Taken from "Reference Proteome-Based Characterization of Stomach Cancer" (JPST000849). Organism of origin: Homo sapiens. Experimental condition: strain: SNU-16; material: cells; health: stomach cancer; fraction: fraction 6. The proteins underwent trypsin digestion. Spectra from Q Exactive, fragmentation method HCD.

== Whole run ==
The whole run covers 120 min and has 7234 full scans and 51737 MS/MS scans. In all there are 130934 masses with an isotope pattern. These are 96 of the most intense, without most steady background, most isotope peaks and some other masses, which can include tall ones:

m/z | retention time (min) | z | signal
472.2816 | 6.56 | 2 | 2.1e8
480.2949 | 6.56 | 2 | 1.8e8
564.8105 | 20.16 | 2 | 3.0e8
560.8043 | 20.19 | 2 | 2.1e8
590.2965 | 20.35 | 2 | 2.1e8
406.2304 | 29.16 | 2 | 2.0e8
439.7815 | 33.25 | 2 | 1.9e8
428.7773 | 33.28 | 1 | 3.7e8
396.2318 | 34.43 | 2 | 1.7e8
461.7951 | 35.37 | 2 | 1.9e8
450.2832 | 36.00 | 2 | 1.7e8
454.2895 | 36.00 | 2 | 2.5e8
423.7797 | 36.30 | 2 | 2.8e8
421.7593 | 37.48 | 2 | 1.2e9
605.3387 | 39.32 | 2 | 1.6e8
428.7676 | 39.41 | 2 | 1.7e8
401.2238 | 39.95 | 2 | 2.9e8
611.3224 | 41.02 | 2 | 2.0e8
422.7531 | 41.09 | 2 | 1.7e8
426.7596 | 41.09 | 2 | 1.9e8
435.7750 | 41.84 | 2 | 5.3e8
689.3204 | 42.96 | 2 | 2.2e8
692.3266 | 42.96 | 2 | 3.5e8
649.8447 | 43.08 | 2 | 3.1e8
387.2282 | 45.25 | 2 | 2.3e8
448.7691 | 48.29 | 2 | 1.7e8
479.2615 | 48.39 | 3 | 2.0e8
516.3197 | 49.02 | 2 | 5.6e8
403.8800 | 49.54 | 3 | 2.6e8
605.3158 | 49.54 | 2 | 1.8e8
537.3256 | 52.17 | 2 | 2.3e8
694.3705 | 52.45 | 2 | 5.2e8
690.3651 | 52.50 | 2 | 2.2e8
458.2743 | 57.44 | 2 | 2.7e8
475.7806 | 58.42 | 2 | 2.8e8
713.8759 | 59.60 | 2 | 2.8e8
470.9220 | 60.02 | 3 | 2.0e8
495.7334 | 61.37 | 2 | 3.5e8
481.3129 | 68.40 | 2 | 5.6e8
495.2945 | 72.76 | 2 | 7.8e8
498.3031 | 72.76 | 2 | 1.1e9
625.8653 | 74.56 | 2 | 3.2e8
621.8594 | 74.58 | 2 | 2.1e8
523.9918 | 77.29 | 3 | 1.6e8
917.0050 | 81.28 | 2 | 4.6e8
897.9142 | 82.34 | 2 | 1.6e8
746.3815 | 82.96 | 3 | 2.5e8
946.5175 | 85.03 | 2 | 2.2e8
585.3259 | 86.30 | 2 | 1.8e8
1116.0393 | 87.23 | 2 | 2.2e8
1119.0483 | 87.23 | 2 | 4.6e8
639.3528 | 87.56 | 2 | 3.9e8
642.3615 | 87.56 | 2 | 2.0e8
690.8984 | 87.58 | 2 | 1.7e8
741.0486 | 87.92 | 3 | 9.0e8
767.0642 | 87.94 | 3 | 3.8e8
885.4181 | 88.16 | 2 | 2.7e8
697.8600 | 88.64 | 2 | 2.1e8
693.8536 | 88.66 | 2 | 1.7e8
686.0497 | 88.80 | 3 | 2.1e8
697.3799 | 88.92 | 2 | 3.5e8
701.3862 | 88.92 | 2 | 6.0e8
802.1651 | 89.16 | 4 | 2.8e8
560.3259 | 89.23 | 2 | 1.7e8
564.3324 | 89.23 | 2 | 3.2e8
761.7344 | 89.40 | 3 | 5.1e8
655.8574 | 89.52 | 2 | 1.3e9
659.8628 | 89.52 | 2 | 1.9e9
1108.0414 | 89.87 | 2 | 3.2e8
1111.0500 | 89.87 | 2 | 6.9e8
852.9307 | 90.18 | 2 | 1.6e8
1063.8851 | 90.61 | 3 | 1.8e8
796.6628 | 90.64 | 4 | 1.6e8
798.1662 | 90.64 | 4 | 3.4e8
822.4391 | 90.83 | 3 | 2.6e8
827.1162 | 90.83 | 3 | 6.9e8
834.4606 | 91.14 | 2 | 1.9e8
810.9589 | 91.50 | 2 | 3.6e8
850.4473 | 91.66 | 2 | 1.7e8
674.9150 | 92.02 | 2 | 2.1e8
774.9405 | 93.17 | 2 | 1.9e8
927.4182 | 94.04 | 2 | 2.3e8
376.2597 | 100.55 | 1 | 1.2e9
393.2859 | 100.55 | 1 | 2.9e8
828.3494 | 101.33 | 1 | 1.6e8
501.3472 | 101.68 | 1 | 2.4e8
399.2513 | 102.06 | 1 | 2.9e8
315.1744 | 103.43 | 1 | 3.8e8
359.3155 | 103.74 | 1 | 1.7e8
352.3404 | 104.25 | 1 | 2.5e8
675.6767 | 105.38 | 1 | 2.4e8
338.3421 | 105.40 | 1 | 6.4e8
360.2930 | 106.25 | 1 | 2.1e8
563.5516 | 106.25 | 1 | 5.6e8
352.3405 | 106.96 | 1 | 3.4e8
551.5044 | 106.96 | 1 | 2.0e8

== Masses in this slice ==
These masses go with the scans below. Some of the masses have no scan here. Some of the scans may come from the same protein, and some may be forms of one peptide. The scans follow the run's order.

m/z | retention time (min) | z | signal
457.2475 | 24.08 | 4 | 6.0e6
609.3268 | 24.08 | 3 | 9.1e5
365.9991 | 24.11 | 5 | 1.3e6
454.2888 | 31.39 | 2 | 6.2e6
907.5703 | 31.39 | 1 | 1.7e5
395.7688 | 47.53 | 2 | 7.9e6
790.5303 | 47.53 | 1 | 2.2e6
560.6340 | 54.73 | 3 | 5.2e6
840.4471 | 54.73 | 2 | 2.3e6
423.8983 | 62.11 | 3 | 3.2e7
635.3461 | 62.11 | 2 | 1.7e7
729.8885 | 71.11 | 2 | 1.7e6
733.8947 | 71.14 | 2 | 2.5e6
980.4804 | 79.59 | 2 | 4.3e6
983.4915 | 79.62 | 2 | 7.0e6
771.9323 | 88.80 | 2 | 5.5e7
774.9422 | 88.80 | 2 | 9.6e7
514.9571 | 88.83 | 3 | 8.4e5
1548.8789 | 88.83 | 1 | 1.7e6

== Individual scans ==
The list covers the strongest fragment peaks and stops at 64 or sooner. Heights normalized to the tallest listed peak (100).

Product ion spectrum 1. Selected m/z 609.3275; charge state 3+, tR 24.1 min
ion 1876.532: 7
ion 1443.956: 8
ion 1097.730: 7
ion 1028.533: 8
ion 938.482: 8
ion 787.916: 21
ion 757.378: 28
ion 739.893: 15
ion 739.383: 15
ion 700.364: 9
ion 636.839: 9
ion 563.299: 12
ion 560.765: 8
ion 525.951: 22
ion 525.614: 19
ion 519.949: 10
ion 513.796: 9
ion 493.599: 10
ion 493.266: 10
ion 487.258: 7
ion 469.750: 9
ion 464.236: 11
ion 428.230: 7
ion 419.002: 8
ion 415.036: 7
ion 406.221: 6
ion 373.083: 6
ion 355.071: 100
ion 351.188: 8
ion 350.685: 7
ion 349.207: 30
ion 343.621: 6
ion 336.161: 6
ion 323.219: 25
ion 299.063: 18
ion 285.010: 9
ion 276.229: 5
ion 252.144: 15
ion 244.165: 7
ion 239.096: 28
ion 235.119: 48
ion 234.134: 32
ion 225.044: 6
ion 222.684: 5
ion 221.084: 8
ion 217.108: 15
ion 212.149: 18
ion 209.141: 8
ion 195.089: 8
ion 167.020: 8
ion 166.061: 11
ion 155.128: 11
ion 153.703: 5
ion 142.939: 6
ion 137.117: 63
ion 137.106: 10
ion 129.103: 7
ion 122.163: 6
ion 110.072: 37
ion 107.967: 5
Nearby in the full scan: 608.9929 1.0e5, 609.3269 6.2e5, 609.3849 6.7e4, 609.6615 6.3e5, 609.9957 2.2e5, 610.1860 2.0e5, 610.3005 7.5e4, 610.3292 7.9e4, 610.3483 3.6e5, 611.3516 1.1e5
Top candidate: DK[+8.0142]PHVNVGTIGHVDHGK[+8.0142]
Assignment confidence: 0.99
Next best: none
Identified fragments:
110.072	immonium H
137.117	y1-H2O
155.128	y1
212.149	y2
234.134	b2-H2O
235.119	b2-NH3
252.144	b2
349.207	y3
350.685	y6++
428.230	b8++
464.236	y4
469.750	b9-H2O++
493.266	y14+++
493.599	y14+++ isotope
525.614	y15+++
525.951	y15+++ isotope
563.299	y5
700.364	y6
739.383	b14++
757.378	y7
787.916	y15++
938.482	b9-H2O
1028.533	y10

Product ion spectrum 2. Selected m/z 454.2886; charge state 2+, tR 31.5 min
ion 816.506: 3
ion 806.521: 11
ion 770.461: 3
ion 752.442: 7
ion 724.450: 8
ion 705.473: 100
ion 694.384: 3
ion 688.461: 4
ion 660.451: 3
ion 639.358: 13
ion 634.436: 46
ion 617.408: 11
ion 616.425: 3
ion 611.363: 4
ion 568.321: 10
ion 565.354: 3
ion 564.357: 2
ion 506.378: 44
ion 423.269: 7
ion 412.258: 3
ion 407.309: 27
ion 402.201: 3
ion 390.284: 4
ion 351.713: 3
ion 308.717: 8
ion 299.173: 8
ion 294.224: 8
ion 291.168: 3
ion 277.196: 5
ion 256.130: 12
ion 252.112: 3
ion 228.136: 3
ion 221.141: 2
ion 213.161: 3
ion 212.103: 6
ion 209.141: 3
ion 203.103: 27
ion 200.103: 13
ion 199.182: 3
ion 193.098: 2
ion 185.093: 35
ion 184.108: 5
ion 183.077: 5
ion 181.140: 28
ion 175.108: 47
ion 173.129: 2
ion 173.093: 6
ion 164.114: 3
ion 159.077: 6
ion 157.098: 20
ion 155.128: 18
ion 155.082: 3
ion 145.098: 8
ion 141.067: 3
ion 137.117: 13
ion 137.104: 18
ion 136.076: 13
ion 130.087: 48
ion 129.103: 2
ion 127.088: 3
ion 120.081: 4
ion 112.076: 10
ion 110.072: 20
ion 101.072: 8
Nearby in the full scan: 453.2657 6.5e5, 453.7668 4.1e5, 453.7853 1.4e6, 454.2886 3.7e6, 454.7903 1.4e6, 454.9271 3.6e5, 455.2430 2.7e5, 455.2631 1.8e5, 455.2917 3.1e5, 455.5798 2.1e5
Top candidate: TTAQVLIR[+6.0201]
Assignment confidence: 0.99
Next best: none
Identified fragments:
101.072	immonium Q
145.098	internal TA-CO
155.082	internal TA-H2O
164.114	y1-NH3
173.093	internal TA
175.108	a2
181.140	y1
185.093	b2-H2O
200.103	internal AQ
203.103	b2
213.161	internal VL
228.136	internal QV
256.130	b3-H2O
277.196	y2-NH3
294.224	y2
299.173	internal AQV
390.284	y3-NH3
402.201	b4
407.309	y3
412.258	internal AQVL
506.378	y4
617.408	y5-NH3
634.436	y5
705.473	y6
806.521	y7

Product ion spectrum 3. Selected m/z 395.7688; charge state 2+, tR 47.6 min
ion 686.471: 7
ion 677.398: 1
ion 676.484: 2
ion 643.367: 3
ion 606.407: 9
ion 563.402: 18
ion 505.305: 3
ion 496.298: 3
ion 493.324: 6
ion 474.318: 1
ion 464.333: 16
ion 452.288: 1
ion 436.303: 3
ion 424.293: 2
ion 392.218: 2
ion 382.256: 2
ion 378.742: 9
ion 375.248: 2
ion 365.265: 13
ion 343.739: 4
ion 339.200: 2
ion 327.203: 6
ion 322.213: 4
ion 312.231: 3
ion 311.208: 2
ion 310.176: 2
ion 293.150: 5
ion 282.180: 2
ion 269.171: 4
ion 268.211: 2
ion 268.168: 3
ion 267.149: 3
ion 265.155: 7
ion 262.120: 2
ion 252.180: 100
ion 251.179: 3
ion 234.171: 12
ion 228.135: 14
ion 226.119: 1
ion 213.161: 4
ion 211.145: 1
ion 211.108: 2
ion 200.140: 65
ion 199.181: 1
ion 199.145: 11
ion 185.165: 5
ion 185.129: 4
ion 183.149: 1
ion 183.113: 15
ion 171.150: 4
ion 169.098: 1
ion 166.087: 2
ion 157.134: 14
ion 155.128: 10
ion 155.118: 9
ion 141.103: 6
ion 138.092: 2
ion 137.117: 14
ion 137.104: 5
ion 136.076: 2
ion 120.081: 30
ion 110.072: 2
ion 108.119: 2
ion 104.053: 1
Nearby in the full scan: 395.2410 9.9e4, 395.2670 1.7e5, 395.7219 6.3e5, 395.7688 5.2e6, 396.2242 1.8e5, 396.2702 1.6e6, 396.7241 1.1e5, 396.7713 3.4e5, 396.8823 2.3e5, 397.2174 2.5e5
Top candidate: NLVVIPK[+8.0142]
Assignment confidence: 0.99
Next best: none
Identified fragments:
137.117	y1-H2O
155.128	y1
171.150	internal VV-CO
183.149	internal IP-CO
185.165	internal LV-CO
199.145	internal VV
200.140	a2
211.108	b2-NH3
211.145	internal IP
213.161	internal LV
228.135	b2
234.171	y2-H2O
252.180	y2
310.176	b3-NH3
312.231	internal LVV
327.203	b3
365.265	y3
464.333	y4
563.402	y5
676.484	y6

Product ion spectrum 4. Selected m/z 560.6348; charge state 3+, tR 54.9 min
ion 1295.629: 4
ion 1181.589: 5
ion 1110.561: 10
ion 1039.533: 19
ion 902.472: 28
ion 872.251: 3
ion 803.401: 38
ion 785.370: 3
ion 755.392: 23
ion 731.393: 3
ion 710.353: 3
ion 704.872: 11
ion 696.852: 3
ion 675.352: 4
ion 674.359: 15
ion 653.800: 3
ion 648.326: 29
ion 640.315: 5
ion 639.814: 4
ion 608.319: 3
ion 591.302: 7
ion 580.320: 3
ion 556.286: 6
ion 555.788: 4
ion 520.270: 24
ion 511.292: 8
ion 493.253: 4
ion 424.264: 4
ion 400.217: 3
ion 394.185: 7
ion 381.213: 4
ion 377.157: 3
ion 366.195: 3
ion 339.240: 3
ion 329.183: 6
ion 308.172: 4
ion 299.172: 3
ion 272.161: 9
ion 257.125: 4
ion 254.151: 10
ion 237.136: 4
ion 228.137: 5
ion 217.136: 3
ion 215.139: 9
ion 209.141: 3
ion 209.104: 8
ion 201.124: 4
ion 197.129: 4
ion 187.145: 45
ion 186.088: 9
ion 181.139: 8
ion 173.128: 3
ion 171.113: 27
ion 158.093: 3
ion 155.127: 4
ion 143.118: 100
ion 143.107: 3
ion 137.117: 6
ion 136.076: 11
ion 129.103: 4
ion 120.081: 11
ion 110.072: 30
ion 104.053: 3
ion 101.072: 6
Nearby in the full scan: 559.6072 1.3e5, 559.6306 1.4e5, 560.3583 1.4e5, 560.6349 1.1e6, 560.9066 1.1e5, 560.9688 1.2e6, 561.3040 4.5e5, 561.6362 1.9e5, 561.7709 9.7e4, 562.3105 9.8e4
Top candidate: GITINAAHVEYSTAAR[+6.0201]
Assignment confidence: 0.99
Next best: none
Identified fragments:
110.072	immonium H
136.076	immonium Y
143.118	a2
158.093	internal NA-CO
171.113	b2
181.139	y1
186.088	internal NA
187.145	internal IT-CO
197.129	internal IT-H2O
209.104	internal AH
209.141	internal HV-CO
215.139	internal IT
228.137	internal IN
237.136	internal HV
254.151	b3-H2O
257.125	internal NAA
272.161	b3
299.172	internal INA
308.172	internal AHV
329.183	internal TIN
394.185	internal NAAH
400.217	internal TINA
424.264	y4
511.292	y5
520.270	y9++
555.788	y10++
556.286	y10++ isotope
591.302	y11++
639.814	y12-NH3++
640.315	y12-NH3++ isotope
648.326	y12++
674.359	y6
704.872	y13++
755.392	y14++
803.401	y7
902.472	y8
1039.533	y9
1110.561	y10
1181.589	y11
1295.629	y12

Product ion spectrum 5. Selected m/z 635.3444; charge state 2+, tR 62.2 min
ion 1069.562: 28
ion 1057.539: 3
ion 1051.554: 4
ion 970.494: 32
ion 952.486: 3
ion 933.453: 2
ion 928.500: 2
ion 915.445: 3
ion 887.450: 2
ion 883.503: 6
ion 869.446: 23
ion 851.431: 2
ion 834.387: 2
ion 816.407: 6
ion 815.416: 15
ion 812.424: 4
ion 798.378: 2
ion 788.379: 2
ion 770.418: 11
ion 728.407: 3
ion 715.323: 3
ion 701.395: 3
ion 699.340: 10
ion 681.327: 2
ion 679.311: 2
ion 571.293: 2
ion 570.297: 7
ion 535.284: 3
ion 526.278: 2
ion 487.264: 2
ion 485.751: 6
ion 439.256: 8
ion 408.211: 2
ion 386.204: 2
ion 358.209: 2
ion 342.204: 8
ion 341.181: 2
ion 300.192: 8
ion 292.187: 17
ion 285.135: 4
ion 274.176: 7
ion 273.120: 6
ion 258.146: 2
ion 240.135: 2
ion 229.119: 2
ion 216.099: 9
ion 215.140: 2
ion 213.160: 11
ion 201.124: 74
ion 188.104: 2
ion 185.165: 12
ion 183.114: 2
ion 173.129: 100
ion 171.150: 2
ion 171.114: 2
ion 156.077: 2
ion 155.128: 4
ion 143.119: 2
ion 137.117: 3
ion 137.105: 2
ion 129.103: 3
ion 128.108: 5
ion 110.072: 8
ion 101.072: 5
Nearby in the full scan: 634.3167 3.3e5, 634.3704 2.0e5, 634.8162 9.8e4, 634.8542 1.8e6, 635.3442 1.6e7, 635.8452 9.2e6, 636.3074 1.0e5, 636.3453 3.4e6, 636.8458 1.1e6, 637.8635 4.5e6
Top candidate: TVVTGIEMFHK[+8.0142]
Assignment confidence: 0.99
Next best: none
Identified fragments:
110.072	immonium H
137.117	y1-H2O
143.119	internal GI-CO
155.128	y1
171.114	internal GI
173.129	a2
183.114	b2-H2O
201.124	b2
240.135	internal VTG-H2O
258.146	internal VTG
274.176	y2-H2O
285.135	internal FH
292.187	y2
300.192	b3
439.256	y3
485.751	y8++
526.278	y9-H2O++
535.284	y9++
570.297	y4
681.327	y5-H2O
699.340	y5
812.424	y6
851.431	y7-H2O
869.446	y7
952.486	y8-H2O
970.494	y8
1051.554	y9-H2O
1069.562	y9

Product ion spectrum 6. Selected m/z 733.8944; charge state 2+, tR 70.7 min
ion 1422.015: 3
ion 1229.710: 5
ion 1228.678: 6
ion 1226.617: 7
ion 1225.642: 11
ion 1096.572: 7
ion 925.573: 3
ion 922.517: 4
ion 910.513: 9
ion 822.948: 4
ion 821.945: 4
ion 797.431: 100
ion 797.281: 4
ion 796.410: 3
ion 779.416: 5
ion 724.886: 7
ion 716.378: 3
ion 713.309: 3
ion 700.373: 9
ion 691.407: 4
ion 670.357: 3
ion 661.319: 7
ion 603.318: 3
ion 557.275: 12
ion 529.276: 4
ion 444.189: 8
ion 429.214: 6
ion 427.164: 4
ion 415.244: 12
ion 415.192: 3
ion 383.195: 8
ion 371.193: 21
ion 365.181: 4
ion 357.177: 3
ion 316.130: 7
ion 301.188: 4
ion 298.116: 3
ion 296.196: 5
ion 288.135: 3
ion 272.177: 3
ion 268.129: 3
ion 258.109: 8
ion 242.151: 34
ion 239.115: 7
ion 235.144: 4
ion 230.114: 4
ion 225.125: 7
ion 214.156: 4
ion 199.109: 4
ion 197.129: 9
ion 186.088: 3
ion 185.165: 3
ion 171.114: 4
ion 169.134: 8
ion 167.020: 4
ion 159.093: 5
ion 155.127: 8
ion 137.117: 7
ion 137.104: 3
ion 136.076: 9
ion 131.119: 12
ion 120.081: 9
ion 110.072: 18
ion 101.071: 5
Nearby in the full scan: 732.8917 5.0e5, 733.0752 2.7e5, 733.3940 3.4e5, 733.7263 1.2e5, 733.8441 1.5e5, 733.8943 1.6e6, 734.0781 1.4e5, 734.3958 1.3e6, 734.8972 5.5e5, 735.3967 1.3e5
Top candidate: IQEWIPPSTPYK[+8.0142]
Assignment confidence: 0.99
Next best: none
Identified fragments:
101.071	immonium Q
136.076	immonium Y
137.117	y1-H2O
155.127	y1
159.093	immonium W
171.114	internal TP-CO
199.109	internal TP
214.156	a2
225.125	b2-NH3
230.114	internal QE-CO
242.151	b2
258.109	internal QE
288.135	internal EW-CO
316.130	internal EW
371.193	b3
383.195	internal PPST
415.244	y3
429.214	internal EWI
444.189	internal QEW
529.276	a4
557.275	b4
603.318	y5
670.357	b5
700.373	y6
724.886	precursor-H2O++
779.416	y7-H2O
797.431	y7
910.513	y8
1225.642	y10

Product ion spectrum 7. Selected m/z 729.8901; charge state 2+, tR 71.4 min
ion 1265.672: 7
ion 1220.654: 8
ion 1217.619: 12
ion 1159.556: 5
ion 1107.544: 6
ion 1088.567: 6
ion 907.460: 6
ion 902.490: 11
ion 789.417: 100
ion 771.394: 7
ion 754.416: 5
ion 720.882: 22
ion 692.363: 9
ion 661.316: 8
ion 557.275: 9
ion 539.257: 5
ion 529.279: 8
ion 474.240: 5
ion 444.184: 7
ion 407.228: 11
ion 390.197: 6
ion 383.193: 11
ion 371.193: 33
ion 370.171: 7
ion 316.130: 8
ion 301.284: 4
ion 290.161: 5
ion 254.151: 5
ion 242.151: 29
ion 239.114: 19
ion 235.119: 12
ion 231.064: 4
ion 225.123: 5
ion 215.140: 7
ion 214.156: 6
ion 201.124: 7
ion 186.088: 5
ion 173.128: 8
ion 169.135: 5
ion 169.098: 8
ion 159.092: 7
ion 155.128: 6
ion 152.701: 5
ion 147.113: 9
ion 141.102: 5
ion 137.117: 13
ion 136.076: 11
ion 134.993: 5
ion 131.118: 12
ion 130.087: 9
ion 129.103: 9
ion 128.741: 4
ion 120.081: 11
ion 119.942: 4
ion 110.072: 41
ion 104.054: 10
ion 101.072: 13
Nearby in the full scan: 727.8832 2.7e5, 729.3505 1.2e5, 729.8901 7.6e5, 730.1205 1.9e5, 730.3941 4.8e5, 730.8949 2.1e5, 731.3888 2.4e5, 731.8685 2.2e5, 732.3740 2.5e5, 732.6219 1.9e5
Relative to scan 6, the neutral mass is about 8.01 Da lighter. Recurring here: scan 6's b2, b3 and b4. Shifted by that mass: scan 6's y1 to 147.113, y3 to 407.228, y6 to 692.363, y7 to 789.417, y8 to 902.490.
Top candidate: IQEWIPPSTPYK
Assignment confidence: 0.99
Next best: none
Identified fragments:
101.072	immonium Q
129.103	y1-H2O
130.087	y1-NH3
136.076	immonium Y
147.113	y1
159.092	immonium W
214.156	a2
225.123	b2-NH3
242.151	b2
316.130	internal EW
371.193	b3
383.193	internal PPST
390.197	y3-NH3
407.228	y3
529.279	a4
539.257	b4-H2O
557.275	b4
692.363	y6
720.882	precursor-H2O++
771.394	y7-H2O
789.417	y7
902.490	y8
1088.567	y9
1217.619	y10

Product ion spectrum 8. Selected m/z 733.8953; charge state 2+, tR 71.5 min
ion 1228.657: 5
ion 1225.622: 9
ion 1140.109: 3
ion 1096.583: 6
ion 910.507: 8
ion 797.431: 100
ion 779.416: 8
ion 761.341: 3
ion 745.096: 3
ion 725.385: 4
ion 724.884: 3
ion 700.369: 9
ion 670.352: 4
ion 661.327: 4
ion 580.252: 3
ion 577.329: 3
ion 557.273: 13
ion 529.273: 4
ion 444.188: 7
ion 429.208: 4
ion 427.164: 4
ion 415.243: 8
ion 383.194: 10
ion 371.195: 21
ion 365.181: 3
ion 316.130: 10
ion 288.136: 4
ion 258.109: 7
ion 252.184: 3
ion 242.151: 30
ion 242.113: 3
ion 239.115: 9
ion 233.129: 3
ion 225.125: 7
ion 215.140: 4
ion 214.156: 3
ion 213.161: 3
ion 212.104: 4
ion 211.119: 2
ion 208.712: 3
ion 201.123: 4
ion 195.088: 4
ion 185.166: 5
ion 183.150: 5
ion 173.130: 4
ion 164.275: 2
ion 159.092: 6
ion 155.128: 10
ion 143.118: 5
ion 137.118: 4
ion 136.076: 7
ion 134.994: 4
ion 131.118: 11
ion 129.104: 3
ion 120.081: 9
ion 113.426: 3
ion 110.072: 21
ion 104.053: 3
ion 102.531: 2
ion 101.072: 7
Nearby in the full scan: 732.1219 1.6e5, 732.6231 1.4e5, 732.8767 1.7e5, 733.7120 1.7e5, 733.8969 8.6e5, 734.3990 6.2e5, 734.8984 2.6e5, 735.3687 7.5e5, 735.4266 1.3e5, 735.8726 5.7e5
The same precursor as scan 6. Shared peaks include that scan's b4, b5, y1, y3, y6, y7, y8 and y10.
Top candidate: IQEWIPPSTPYK[+8.0142]
Assignment confidence: 0.99
Next best: none
Identified fragments:
101.072	immonium Q
136.076	immonium Y
137.118	y1-H2O
155.128	y1
159.092	immonium W
214.156	a2
225.125	b2-NH3
242.151	b2
258.109	internal QE
288.136	internal EW-CO
316.130	internal EW
371.195	b3
383.194	internal PPST
415.243	y3
444.188	internal QEW
529.273	a4
557.273	b4
670.352	b5
700.369	y6
724.884	precursor-H2O++
725.385	precursor-NH3++
779.416	y7-H2O
797.431	y7
910.507	y8
1096.583	y9
1225.622	y10

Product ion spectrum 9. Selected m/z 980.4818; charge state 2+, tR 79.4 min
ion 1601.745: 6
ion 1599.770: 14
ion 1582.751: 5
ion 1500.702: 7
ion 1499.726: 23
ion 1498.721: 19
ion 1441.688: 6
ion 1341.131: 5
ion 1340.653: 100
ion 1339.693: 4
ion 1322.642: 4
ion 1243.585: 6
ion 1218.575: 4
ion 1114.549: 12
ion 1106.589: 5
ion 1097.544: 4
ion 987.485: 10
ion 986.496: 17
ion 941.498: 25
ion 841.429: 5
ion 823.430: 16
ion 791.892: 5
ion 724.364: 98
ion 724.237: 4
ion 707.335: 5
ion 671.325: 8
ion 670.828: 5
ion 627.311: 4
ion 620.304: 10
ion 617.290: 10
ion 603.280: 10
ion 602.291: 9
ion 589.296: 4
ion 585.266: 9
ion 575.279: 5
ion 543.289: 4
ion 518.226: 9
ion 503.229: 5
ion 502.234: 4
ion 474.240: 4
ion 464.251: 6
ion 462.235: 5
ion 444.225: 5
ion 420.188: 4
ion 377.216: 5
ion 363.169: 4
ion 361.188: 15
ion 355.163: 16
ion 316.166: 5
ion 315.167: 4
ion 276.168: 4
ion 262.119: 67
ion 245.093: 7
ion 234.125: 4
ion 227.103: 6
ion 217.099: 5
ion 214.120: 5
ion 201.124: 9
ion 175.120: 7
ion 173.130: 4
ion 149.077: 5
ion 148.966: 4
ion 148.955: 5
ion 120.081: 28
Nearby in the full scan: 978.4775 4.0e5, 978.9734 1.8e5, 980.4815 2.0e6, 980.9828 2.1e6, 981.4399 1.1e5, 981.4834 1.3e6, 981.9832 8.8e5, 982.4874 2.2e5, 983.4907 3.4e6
Top candidate: FNVTGTPEQYVPYSTTR
Assignment confidence: 0.99
Next best: none
Identified fragments:
120.081	immonium F
173.130	internal VT-CO
175.120	y1
201.124	internal VT
214.120	internal NV
227.103	internal PE
234.125	a2
245.093	b2-NH3
262.119	b2
276.168	y2
315.167	internal NVT
355.163	internal PEQ
361.188	b3
377.216	y3
444.225	b4-H2O
462.235	b4
464.251	y4
502.234	b5-NH3
518.226	internal PEQY
602.291	b6-H2O
603.280	b6-NH3
617.290	internal PEQYV
620.304	b6
627.311	y5
670.828	y11++
671.325	y11++ isotope
707.335	y6-NH3
724.364	y6
823.430	y7
986.496	y8
1114.549	y9
1218.575	b11-H2O
1243.585	y10
1322.642	y11-H2O
1340.653	y11
1441.688	y12
1498.721	y13
1499.726	y13 isotope
1582.751	y14-NH3
1599.770	y14

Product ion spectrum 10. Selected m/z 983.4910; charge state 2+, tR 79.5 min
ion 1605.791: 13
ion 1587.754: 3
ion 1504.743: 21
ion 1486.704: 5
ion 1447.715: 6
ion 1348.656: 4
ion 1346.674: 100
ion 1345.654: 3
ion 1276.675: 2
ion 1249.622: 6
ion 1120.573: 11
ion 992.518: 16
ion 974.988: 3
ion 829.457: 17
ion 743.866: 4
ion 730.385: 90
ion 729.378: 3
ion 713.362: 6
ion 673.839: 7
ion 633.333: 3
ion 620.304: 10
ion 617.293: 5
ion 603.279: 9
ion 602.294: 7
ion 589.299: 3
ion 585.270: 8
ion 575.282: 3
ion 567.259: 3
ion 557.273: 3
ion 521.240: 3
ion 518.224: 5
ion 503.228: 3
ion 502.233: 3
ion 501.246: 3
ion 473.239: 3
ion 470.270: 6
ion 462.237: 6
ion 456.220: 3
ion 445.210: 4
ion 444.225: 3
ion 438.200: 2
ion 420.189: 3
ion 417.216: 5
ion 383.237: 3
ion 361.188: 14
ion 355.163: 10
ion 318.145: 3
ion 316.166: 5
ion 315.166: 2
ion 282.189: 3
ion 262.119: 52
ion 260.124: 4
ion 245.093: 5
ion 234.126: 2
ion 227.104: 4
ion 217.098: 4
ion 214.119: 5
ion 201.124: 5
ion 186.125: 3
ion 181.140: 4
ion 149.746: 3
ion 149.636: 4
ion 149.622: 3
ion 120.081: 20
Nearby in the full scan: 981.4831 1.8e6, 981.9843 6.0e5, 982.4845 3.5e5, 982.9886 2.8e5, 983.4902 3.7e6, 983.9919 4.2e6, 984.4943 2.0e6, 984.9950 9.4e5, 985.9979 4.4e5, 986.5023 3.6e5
Against scan 9, the neutral mass is about 6.02 Da heavier. Recurring here: that scan's b2, b3, b4 and b6. Moved by the same mass: scan 9's y1 to 181.140, y2 to 282.189, y3 to 383.237, y4 to 470.270, y5 to 633.333.
Top candidate: FNVTGTPEQYVPYSTTR[+6.0201]
Assignment confidence: 0.99
Next best: none
Identified fragments:
120.081	immonium F
181.140	y1
186.125	internal NV-CO
201.124	internal VT
214.119	internal NV
227.104	internal PE
234.126	a2
245.093	b2-NH3
260.124	internal TGT
262.119	b2
282.189	y2
315.166	internal NVT
355.163	internal PEQ
361.188	b3
383.237	y3
444.225	b4-H2O
445.210	b4-NH3
462.237	b4
470.270	y4
501.246	b5-H2O
502.233	b5-NH3
518.224	internal PEQY
602.294	b6-H2O
603.279	b6-NH3
617.293	internal PEQYV
620.304	b6
633.333	y5
673.839	y11++
713.362	y6-NH3
730.385	y6
743.866	y13-H2O++
829.457	y7
992.518	y8
1120.573	y9
1249.622	y10
1346.674	y11
1447.715	y12
1504.743	y13
1605.791	y14

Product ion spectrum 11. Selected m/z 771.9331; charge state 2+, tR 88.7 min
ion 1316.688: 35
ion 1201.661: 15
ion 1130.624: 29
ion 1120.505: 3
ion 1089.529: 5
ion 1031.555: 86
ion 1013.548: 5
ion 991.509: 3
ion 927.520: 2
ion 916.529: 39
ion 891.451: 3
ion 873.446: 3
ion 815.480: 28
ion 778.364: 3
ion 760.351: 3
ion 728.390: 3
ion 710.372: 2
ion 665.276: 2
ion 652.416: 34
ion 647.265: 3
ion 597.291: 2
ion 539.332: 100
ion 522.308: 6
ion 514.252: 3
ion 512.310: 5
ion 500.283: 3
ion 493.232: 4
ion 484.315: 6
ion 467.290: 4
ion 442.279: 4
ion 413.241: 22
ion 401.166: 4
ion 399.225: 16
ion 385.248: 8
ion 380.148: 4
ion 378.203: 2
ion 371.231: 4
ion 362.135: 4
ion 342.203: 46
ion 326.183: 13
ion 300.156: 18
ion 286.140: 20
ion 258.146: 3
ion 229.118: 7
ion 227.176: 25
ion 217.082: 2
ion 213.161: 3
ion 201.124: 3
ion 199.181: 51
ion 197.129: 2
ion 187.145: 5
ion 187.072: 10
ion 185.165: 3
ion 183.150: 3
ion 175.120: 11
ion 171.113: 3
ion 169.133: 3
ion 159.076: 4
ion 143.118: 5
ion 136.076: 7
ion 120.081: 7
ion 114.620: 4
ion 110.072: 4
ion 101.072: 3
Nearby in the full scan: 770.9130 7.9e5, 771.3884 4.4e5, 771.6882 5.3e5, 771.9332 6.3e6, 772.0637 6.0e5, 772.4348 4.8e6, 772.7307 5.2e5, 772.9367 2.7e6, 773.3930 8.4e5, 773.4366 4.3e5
Top candidate: LLDAVDTYIPVPAR
Assignment confidence: 0.99
Next best: none
Identified fragments:
136.076	immonium Y
143.118	internal AV-CO
159.076	internal DA-CO
169.133	internal PV-CO
171.113	internal AV
175.120	y1
187.072	internal DA
197.129	internal PV
199.181	a2
201.124	internal LD-CO
217.082	internal DT
227.176	b2
229.118	internal LD
286.140	internal DAV
300.156	internal LDA
326.183	y3-NH3
342.203	b3
362.135	internal DTY-H2O
378.203	internal TYI
380.148	internal DTY
385.248	a4
399.225	internal LDAV
401.166	internal DAVD
413.241	b4
442.279	y4
484.315	a5
493.232	internal DTYI
512.310	b5
522.308	y5-NH3
539.332	y5
652.416	y6
710.372	b7-H2O
728.390	b7
815.480	y7
873.446	b8-H2O
891.451	b8
916.529	y8
1013.548	y9-H2O
1031.555	y9
1130.624	y10
1201.661	y11
1316.688	y12

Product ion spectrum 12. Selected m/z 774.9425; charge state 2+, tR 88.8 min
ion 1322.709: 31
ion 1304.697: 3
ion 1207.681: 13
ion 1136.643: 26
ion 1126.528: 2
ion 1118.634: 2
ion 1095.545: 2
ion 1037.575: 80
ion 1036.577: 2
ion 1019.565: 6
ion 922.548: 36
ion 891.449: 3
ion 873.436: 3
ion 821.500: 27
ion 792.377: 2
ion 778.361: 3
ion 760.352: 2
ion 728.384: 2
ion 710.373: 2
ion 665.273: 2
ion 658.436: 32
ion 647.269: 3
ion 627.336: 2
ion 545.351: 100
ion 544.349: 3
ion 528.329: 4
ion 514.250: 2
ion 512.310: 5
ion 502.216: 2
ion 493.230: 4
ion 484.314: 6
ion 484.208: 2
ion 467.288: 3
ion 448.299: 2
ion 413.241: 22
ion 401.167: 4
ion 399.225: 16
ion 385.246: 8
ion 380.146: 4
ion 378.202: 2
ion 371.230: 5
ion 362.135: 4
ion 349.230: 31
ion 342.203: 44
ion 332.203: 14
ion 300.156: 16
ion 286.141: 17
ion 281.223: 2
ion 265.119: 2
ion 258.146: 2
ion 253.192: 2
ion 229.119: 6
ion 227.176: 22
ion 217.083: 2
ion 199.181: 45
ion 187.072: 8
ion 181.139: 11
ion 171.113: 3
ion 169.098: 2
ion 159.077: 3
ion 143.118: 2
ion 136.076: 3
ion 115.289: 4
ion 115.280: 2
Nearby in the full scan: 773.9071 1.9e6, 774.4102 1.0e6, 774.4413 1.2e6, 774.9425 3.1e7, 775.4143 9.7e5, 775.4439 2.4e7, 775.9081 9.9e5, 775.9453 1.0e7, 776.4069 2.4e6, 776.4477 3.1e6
Against scan 11, the neutral mass is about 6.02 Da heavier. The peaks in common include that scan's b2, b3, b4, b5, b7 and b8. Moved by the same mass: scan 11's y1 to 181.139, y4 to 448.299, y5 to 545.351, y6 to 658.436, y7 to 821.500.
Top candidate: LLDAVDTYIPVPAR[+6.0201]
Assignment confidence: 0.99
Next best: none
Identified fragments:
136.076	immonium Y
143.118	internal AV-CO
159.077	internal DA-CO
169.098	internal PA
171.113	internal AV
181.139	y1
187.072	internal DA
199.181	a2
217.083	internal DT
227.176	b2
229.119	internal LD
265.119	internal TY
286.141	internal DAV
300.156	internal LDA
332.203	y3-NH3
342.203	b3
349.230	y3
362.135	internal DTY-H2O
378.202	internal TYI
380.146	internal DTY
385.246	a4
399.225	internal LDAV
401.167	internal DAVD
413.241	b4
448.299	y4
484.314	a5
493.230	internal DTYI
512.310	b5
528.329	y5-NH3
545.351	y5
627.336	b6
658.436	y6
710.373	b7-H2O
728.384	b7
821.500	y7
873.436	b8-H2O
891.449	b8
922.548	y8
1019.565	y9-H2O
1037.575	y9
1118.634	y10-H2O
1136.643	y10
1207.681	y11
1304.697	y12-H2O
1322.709	y12

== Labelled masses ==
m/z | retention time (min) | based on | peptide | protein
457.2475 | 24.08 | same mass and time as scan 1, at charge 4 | DK[+8.0142]PHVNVGTIGHVDHGK[+8.0142] | TUFM
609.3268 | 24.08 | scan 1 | DK[+8.0142]PHVNVGTIGHVDHGK[+8.0142] | TUFM
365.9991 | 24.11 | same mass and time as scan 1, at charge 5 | DK[+8.0142]PHVNVGTIGHVDHGK[+8.0142] | TUFM
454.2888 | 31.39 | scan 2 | TTAQVLIR[+6.0201] | AKR1B1 (or a close relative)
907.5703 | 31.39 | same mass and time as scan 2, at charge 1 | TTAQVLIR[+6.0201] | AKR1B1 (or a close relative)
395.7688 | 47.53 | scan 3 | NLVVIPK[+8.0142] | AKR1B1
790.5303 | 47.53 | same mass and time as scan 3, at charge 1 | NLVVIPK[+8.0142] | AKR1B1
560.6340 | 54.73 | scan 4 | GITINAAHVEYSTAAR[+6.0201] | TUFM
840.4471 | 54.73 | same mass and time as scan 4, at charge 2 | GITINAAHVEYSTAAR[+6.0201] | TUFM
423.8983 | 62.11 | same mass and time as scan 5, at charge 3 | TVVTGIEMFHK[+8.0142] | TUFM
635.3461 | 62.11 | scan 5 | TVVTGIEMFHK[+8.0142] | TUFM
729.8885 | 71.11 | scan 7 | IQEWIPPSTPYK | NDUFA12
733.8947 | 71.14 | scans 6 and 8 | IQEWIPPSTPYK[+8.0142] | NDUFA12
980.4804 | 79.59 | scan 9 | FNVTGTPEQYVPYSTTR | NDUFA12
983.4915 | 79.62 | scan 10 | FNVTGTPEQYVPYSTTR[+6.0201] | NDUFA12
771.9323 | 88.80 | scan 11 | LLDAVDTYIPVPAR | TUFM
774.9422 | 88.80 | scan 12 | LLDAVDTYIPVPAR[+6.0201] | TUFM
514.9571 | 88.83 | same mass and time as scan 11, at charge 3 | LLDAVDTYIPVPAR | TUFM
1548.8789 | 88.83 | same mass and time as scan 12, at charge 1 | LLDAVDTYIPVPAR[+6.0201] | TUFM

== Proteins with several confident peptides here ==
- Scans 1, 4, 5, 11 and 12: 4 peptides of Elongation factor Tu, mitochondrial (TUFM, P49411). These scans cover residues 57-73, 108-123, 242-255 and 304-314 of its 455 residues.
- Scans 2 and 3: 2 peptides of Aldo-keto reductase family 1 member B1 (AKR1B1, P15121). These scans cover residues 244-251 and 257-263 of its 316 residues. 1 of the peptides could also come from a close relative.
- Scans 6, 7, 8, 9 and 10: 2 peptides of NADH dehydrogenase [ubiquinone] 1 alpha subcomplex subunit 12 (NDUFA12, Q9UI09). These scans cover residues 115-131 and 134-145 of its 145 residues.